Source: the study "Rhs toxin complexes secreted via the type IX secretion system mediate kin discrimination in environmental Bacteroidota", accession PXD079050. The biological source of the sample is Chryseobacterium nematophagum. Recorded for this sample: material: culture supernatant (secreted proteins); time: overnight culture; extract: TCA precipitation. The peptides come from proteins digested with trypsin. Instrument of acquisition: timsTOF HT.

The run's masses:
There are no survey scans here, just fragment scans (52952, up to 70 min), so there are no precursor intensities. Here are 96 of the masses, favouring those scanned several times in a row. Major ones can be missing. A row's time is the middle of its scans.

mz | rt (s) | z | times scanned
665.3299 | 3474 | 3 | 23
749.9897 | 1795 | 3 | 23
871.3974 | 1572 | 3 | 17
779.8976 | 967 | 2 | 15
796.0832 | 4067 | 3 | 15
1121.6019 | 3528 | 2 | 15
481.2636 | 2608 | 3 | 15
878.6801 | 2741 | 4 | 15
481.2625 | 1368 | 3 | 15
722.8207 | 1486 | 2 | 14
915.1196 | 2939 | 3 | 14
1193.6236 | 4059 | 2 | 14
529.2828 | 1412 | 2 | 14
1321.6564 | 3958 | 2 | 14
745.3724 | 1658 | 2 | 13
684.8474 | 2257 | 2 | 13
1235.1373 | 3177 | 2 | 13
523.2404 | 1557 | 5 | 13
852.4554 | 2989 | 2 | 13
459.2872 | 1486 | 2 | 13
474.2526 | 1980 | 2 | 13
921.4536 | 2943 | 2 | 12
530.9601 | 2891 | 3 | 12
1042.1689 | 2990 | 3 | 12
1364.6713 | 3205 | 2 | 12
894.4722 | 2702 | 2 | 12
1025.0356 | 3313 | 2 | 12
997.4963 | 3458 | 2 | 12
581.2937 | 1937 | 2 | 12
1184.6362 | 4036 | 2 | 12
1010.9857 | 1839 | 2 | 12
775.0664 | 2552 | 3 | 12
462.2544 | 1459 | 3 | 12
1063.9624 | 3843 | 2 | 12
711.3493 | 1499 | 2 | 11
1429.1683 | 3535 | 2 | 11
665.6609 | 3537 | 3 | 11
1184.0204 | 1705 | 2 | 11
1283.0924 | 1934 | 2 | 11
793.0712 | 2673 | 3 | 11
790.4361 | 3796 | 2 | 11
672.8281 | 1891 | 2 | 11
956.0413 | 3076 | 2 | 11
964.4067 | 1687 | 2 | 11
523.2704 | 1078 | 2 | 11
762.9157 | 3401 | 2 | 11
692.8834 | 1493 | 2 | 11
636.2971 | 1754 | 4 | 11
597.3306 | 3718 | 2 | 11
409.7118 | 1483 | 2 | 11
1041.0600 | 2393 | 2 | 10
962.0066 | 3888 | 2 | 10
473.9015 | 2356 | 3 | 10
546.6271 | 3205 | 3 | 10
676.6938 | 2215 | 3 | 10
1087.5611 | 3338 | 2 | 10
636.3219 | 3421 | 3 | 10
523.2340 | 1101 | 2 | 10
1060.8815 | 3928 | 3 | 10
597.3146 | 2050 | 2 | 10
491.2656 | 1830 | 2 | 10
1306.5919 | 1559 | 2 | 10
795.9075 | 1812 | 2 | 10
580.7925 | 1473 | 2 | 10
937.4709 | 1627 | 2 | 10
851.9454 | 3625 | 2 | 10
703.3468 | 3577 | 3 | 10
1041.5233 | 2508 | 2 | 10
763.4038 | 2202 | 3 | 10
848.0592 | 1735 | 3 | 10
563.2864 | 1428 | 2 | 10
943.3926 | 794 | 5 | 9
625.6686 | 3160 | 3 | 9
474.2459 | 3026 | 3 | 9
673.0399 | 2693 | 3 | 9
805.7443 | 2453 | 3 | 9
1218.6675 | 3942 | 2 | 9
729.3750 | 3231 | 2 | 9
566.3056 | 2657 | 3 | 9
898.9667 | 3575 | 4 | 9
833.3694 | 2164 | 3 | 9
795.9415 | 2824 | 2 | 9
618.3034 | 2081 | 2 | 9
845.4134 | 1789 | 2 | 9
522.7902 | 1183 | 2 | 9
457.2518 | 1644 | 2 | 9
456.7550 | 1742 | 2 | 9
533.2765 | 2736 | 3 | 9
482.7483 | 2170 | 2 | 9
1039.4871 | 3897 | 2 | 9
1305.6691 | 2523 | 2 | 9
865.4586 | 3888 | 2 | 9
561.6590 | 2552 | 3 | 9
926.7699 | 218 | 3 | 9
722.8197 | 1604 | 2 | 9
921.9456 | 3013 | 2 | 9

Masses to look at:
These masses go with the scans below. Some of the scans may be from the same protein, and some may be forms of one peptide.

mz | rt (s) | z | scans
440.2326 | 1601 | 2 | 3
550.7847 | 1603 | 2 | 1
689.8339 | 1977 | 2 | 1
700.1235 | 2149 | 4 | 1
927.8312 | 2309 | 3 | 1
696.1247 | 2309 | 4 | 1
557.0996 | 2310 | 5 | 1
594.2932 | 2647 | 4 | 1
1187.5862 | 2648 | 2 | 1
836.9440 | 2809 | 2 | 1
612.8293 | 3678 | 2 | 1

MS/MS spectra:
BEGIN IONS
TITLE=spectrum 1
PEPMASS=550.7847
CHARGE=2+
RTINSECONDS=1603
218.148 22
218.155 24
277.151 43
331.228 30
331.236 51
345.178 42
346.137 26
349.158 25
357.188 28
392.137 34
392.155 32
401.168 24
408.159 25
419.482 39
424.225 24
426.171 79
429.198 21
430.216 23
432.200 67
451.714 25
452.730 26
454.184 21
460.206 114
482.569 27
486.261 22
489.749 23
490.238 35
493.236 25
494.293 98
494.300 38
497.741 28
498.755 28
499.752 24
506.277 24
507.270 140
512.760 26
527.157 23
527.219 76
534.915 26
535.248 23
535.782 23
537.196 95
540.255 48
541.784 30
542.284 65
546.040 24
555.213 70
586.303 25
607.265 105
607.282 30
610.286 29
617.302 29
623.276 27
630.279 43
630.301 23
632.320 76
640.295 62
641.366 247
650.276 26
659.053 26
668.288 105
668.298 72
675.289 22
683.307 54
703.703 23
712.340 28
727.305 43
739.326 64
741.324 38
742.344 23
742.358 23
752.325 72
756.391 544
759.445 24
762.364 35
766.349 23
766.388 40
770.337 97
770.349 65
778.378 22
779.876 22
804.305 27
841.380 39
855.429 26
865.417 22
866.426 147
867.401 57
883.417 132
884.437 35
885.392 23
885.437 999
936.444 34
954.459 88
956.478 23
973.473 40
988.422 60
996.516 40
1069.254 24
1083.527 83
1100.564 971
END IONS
Candidate peptides:
#1 SKEDFYLAK - near certain, 99%
Labelled peaks:
y2: 218.148
y3: 331.236
b3: 345.178
FYL internal: 424.225
b4: 460.206
y4: 494.300
y8-NH3²⁺: 498.755
y8²⁺: 507.270
precursor-H2O²⁺: 541.784
EDFY internal: 555.213
b5: 607.265
y5: 641.366
a6: 742.344
b6-H2O: 752.325
y6: 756.391
b6: 770.337
a7: 855.429
b7-H2O: 865.417
b7: 883.417
y7: 885.437
b8-H2O: 936.444
b8: 954.459
y8-NH3: 996.516
precursor: 1100.564

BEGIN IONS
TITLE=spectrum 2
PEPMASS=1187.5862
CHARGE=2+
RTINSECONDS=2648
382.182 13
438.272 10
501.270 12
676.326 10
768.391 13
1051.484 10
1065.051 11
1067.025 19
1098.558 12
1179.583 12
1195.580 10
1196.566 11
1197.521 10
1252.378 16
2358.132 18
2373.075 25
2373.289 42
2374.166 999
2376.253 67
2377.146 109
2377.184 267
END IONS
Candidate peptides:
#1 MIHFFYENLPQSVNTDYKK - toss-up, 60%
Labelled peaks:
y3: 438.272
b5: 676.326
y6: 768.391
y10: 1179.583
b9: 1195.580
precursor: 2374.166

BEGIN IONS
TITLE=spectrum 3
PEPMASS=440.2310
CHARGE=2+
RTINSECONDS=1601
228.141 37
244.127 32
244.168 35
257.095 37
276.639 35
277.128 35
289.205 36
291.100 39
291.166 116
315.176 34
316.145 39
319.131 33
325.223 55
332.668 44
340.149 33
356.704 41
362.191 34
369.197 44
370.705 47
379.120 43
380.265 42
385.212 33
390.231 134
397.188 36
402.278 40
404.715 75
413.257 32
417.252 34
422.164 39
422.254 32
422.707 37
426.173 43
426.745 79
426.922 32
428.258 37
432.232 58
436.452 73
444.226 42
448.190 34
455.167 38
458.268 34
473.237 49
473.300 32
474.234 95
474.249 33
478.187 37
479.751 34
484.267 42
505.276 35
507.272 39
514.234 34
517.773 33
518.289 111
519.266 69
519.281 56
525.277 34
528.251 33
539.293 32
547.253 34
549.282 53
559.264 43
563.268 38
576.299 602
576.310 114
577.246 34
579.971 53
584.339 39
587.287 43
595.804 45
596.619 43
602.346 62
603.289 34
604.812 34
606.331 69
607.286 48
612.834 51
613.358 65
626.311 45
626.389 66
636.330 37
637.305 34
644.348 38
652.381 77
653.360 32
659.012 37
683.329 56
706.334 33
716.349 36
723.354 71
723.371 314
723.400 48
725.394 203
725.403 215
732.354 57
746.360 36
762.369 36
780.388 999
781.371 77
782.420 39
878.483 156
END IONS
Candidate peptides:
#1 VGFGEVSGK - near certain, 99%
Labelled peaks:
y3: 291.166
y7²⁺: 362.191
y4: 390.231
y5: 519.281
y6-NH3: 559.264
y6: 576.299
y7-NH3: 706.334
y7: 723.371
y8-H2O: 762.369
y8: 780.388

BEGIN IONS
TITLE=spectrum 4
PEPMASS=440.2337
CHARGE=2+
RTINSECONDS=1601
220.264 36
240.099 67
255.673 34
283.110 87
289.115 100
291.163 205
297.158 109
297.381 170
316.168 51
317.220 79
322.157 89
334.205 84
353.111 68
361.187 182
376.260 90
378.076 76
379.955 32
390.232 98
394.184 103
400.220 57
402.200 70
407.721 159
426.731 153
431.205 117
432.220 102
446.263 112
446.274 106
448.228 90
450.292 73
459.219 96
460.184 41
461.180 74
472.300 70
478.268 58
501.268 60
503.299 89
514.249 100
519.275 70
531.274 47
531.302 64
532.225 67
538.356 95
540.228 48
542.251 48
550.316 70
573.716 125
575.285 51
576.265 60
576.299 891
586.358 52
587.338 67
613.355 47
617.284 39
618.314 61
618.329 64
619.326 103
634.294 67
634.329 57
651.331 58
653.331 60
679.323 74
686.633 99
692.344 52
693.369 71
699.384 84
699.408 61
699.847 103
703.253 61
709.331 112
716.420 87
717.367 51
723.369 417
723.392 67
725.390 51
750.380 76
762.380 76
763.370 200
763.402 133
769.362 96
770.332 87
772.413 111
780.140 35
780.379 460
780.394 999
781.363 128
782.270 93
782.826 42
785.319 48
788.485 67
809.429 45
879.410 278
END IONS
Same precursor as scan 3 and at about the same time. The peaks in common include that scan's y3, y4, y5, y6, y7 and y8.
Candidate peptides:
#1 VGFGEVSGK - near certain, 99%
Labelled peaks:
y3: 291.163
b4: 361.187
y4: 390.232
y5-H2O: 501.268
y5: 519.275
y6: 576.299
y7: 723.369
y8-H2O: 762.380
y8-NH3: 763.370
y8: 780.394

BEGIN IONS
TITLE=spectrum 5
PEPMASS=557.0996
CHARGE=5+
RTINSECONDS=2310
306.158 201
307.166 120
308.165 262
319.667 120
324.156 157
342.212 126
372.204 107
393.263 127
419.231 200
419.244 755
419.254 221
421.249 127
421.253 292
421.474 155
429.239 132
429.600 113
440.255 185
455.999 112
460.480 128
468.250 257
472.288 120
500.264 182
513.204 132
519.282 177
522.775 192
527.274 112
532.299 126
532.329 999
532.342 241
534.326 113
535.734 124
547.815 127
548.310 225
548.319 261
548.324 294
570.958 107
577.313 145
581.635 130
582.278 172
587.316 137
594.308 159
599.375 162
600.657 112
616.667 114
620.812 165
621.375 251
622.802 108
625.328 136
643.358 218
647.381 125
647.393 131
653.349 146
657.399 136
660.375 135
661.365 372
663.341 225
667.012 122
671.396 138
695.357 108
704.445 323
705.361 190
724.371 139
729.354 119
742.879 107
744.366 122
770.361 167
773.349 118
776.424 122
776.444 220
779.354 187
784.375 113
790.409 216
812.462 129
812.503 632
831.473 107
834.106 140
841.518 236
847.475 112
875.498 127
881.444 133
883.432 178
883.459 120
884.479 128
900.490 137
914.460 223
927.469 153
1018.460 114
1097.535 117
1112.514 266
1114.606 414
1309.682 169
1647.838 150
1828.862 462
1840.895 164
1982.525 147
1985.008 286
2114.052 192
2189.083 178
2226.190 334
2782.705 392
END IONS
Candidate peptides:
#1 VLAHGILHLSGYKDKTEEEELIMR - very likely, 90%
Labelled peaks:
y2: 306.158
a4: 393.263
y3: 419.244
b4: 421.253
y4: 532.329
y5-H2O: 643.358
y5: 661.365
b7: 704.445
y6: 790.409
b8: 841.518
y15²⁺: 914.460

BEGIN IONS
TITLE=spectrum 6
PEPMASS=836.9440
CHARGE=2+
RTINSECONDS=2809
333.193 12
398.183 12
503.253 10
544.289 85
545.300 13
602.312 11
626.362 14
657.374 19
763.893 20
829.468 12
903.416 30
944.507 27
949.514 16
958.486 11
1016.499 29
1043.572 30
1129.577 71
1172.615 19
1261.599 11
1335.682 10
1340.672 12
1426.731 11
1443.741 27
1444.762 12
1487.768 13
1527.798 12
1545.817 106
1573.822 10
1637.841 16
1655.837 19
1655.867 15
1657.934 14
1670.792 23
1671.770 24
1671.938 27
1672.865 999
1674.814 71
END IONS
Candidate peptides:
#1 MFRDPANALLPNWK - very likely, 90%
Labelled peaks:
y2: 333.193
y4: 544.289
y5: 657.374
b8: 903.416
b9: 1016.499
b10: 1129.577
b12: 1340.672
precursor: 1672.865
Looks chimeric with: GAPLYEVDIEQLQAK (2+), giving y8 944.507, b9 958.486, y9 1043.572, y10 1172.615, y11 1335.682, y13 1545.817

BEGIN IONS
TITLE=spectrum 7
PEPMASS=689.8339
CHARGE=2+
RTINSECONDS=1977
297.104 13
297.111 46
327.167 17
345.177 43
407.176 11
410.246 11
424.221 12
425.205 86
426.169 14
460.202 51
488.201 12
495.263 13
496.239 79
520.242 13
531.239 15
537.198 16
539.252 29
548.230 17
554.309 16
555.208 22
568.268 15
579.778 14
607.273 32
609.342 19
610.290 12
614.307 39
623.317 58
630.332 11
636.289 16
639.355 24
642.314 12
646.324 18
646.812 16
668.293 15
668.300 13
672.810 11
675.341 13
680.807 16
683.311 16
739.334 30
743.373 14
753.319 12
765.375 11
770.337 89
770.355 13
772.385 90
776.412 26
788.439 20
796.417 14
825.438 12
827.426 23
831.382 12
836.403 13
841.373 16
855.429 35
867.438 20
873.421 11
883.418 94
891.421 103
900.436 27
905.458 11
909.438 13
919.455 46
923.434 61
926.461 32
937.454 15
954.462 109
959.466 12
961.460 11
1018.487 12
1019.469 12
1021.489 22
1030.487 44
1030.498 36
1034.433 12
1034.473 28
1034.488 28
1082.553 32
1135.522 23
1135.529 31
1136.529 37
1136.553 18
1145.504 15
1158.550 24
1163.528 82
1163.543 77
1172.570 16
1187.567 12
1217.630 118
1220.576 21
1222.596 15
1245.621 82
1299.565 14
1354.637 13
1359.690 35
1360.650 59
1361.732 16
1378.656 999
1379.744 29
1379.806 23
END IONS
Relative to scan 1, this peptide measures about 278.10 Da heavier. Recurring here: that scan's b3, b4, b5, b6, b7 and b8. Shifted by that mass: that scan's y2 to 496.239 (y4 here), y4 to 772.385 (y6 here), y5 to 919.455 (y7 here), y6 to 1034.488 (y8 here), y7 to 1163.528 (y9 here).
Candidate peptides:
#1 SKEDFYLAKYN(+0.98) - near certain, 99%
Labelled peaks:
y2: 297.111
b3-H2O: 327.167
b3: 345.177
FYL internal: 424.221
y3: 425.205
DFY internal: 426.169
b4: 460.202
FYLA internal: 495.263
y4: 496.239
KEDF internal: 520.242
DFYL internal: 539.252
EDFY internal: 555.208
b5: 607.273
b10-H2O²⁺: 614.307
b10²⁺: 623.317
y10²⁺: 646.324
b6-NH3: 753.319
b6: 770.337
y6: 772.385
a7: 855.429
b7: 883.418
y7: 919.455
a8: 926.461
b8: 954.462
y8: 1034.488
b9: 1082.553
y9-H2O: 1145.504
y9: 1163.528
a10: 1217.630
b10: 1245.621
precursor: 1378.656

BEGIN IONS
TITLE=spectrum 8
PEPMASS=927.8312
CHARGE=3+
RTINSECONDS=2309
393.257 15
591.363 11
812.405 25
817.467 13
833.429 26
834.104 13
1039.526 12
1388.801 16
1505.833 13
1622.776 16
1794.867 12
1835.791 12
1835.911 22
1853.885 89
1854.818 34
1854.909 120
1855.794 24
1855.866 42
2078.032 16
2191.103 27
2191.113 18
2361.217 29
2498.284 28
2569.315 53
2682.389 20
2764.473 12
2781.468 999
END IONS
Candidate peptides:
#1 VLAHGILHLSGYKDKTEEEELIMR - very likely, 90%
Labelled peaks:
b6: 591.363
y21³⁺: 833.429
y17²⁺: 1039.526
y17: 2078.032
y18: 2191.103
y20: 2361.217
y21: 2498.284
y22: 2569.315
y23: 2682.389
precursor: 2781.468

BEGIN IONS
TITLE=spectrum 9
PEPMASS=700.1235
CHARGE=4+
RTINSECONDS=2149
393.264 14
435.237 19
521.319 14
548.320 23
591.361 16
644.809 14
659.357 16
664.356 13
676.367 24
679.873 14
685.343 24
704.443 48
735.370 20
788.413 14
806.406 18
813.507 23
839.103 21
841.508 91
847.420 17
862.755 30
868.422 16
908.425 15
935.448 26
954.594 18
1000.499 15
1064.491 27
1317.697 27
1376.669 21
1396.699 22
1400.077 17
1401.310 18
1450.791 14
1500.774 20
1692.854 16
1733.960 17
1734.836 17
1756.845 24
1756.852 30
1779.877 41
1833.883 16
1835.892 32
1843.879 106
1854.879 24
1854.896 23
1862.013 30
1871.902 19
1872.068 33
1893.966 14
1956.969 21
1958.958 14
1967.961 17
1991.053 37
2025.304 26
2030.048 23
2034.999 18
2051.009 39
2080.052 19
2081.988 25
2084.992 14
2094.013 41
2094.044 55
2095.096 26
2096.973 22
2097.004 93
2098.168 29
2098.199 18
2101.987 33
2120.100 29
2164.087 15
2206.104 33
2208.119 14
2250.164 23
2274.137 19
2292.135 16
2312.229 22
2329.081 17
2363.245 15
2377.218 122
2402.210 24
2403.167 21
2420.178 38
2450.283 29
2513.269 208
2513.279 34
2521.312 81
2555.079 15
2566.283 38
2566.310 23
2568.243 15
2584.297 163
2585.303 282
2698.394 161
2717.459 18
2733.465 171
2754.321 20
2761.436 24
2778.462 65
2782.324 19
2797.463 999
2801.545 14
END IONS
Against scan 8, the neutral mass is about 15.99 Da heavier. Shared peaks include that scan's b6. Moved by the same mass: that scan's y17 to 2094.013, y20 to 2377.218, y22 to 2585.303, y23 to 2698.394.
Candidate peptides:
#1 VLAHGILHLSGYKDKTEEEELIM(+15.99)R - near certain, 99%
Labelled peaks:
y3: 435.237
b10²⁺: 521.319
y4: 548.320
b6: 591.361
y5-H2O: 659.357
b7: 704.443
b21³⁺: 788.413
y6: 806.406
a8: 813.507
b8: 841.508
y7: 935.448
b9: 954.594
y8-CH4SO: 1000.499
y8: 1064.491
y14-CH4SO: 1692.854
b16: 1733.960
y14: 1756.845
y15-CH4SO: 1779.877
y15: 1843.879
y16: 1956.969
y17: 2094.013
b20: 2250.164
b21: 2363.245
y20: 2377.218
y21-CH4SO: 2450.283
y22-CH4SO: 2521.312
y22-NH3: 2568.243
y22: 2585.303
y23: 2698.394
precursor: 2797.463

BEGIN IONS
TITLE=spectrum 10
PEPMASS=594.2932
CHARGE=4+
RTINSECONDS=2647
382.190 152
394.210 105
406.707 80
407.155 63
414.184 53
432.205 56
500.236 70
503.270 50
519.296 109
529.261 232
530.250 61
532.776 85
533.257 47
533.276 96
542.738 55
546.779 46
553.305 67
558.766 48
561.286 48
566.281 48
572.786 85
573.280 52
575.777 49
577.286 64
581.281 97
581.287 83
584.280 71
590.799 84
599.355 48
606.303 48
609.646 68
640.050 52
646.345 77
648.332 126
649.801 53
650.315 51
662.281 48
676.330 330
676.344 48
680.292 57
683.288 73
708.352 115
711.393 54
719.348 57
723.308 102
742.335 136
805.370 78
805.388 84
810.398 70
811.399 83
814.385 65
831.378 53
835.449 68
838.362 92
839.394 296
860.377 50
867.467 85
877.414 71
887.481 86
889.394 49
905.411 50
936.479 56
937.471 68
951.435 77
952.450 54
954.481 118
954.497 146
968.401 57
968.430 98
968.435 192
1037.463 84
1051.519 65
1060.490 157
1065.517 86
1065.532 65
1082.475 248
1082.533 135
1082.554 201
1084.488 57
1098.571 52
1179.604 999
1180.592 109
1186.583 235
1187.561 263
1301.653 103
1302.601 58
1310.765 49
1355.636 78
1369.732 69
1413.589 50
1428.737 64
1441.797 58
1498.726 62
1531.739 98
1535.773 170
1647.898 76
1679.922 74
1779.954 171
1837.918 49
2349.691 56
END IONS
Candidate peptides:
#1 MIHFFYENLPQSVNTDYKK - near certain, 99%
Labelled peaks:
b3: 382.190
YEN internal: 407.155
HFF internal: 432.205
b4: 529.261
y9-H2O²⁺: 532.776
y9-NH3²⁺: 533.257
y9-H2O²⁺+i: 533.276
y4: 553.305
a5: 648.332
b5: 676.330
a6: 811.399
b6: 839.394
y7: 867.467
y8-H2O: 936.479
y8-NH3: 937.471
y8: 954.481
b7: 968.435
y17²⁺: 1065.517
b8: 1082.475
y9: 1082.554
y10: 1179.604
y13: 1535.773

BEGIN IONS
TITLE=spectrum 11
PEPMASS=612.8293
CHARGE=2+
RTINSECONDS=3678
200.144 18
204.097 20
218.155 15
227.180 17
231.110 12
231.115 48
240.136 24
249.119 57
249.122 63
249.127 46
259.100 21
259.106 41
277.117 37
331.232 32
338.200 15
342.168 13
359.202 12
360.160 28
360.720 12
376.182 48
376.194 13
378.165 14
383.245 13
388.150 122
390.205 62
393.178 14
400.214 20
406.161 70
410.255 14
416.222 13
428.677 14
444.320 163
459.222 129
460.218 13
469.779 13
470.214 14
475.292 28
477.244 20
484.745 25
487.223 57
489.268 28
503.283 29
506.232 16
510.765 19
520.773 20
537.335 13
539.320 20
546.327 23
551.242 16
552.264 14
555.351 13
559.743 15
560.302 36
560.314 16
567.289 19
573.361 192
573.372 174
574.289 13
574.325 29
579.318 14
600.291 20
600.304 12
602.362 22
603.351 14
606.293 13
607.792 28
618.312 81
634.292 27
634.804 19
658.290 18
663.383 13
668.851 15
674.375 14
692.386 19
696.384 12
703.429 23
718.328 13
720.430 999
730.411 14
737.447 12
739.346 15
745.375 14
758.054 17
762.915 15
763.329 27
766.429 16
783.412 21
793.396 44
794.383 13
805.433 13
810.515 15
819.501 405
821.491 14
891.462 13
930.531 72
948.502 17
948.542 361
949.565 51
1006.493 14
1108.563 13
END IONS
Candidate peptides:
#1 EFEVFELLAK - near certain, 99%
Labelled peaks:
a2: 249.122
b2-H2O: 259.106
b2: 277.117
y3: 331.232
y6²⁺: 360.720
a3: 378.165
b3-H2O: 388.150
FEL internal: 390.205
b3: 406.161
y7²⁺: 410.255
y4: 444.320
b4-H2O: 487.223
VFEL internal: 489.268
y5-H2O: 555.351
y5: 573.361
b5-H2O: 634.292
y6: 720.430
b6-H2O: 763.329
y7: 819.501
y8-H2O: 930.531
y8: 948.542

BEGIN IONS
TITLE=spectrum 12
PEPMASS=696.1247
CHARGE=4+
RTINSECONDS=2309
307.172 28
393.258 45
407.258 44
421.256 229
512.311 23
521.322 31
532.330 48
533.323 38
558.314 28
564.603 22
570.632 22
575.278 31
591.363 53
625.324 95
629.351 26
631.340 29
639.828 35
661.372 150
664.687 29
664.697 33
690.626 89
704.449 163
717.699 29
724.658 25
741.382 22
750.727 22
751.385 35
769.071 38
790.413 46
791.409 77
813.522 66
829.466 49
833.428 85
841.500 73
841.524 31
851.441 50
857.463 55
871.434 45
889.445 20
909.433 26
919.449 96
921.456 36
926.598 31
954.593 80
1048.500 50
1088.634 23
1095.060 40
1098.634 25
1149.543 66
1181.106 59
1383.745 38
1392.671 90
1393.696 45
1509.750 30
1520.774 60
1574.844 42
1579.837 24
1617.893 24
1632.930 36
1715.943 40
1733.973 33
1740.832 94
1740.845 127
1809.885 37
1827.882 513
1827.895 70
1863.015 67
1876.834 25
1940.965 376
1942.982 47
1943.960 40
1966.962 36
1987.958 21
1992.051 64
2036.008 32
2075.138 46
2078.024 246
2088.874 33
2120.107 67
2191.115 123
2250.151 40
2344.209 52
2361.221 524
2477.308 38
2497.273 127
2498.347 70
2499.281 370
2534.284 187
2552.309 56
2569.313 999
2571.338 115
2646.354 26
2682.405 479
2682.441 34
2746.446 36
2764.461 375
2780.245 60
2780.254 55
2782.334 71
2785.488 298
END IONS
Same neutral mass as scan 8, at another charge and at about the same time. The peaks in common include scan 8's b6, y17, y18, y20, y21³⁺, y22 and y23.
Candidate peptides:
#1 VLAHGILHLSGYKDKTEEEELIMR - near certain, 99%
Labelled peaks:
a4: 393.258
b4: 421.256
b10-H2O²⁺: 512.311
b10²⁺: 521.322
y4: 532.330
y9²⁺: 575.278
b6: 591.363
y21⁴⁺: 625.324
y5: 661.372
b18³⁺: 664.687
b7: 704.449
b20³⁺: 750.727
y6: 790.413
y21³⁺: 833.428
b8: 841.500
y7: 919.449
a9: 926.598
b9: 954.593
y8: 1048.500
b11: 1098.634
y9: 1149.543
y20²⁺: 1181.106
y11: 1392.671
y12: 1520.774
b15: 1632.930
b16-H2O: 1715.943
b16: 1733.973
y14: 1740.845
y15-H2O: 1809.885
y15: 1827.882
b17: 1863.015
y16: 1940.965
b18: 1992.051
y17: 2078.024
y18: 2191.115
b20: 2250.151
y20-NH3: 2344.209
y20: 2361.221
y22-NH3: 2552.309
y22: 2569.313
y23: 2682.405

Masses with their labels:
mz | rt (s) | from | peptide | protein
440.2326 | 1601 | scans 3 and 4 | VGFGEVSGK | fahA
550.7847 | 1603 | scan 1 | SKEDFYLAK | ybeY
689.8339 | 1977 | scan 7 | SKEDFYLAKYN(+0.98) | ybeY
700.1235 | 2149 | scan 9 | VLAHGILHLSGYKDKTEEEELIM(+15.99)R | ybeY
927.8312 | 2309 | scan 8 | VLAHGILHLSGYKDKTEEEELIMR | ybeY
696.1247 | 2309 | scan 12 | VLAHGILHLSGYKDKTEEEELIMR | ybeY
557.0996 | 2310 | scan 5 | VLAHGILHLSGYKDKTEEEELIMR | ybeY
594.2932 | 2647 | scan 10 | MIHFFYENLPQSVNTDYKK | ybeY
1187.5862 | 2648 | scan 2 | MIHFFYENLPQSVNTDYKK (uncertain) | ybeY, if the peptide is right
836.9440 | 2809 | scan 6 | MFRDPANALLPNWK | fahA
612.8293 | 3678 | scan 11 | EFEVFELLAK | DNA-binding response regulator (A0A3M7THJ9)

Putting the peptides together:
- Scans 1, 5, 7, 8, 9, 10 and 12: 4 peptides of Endoribonuclease YbeY (ybeY, A0A3M7LFG7). These scans cover residues 1-19 and 101-135 of its 135 residues. Scan 2 may belong here too.
- Scans 3, 4 and 6: 2 peptides of fumarylacetoacetase (fahA, A0A3M7LA29). These scans cover residues 140-153 and 402-410 of its 415 residues.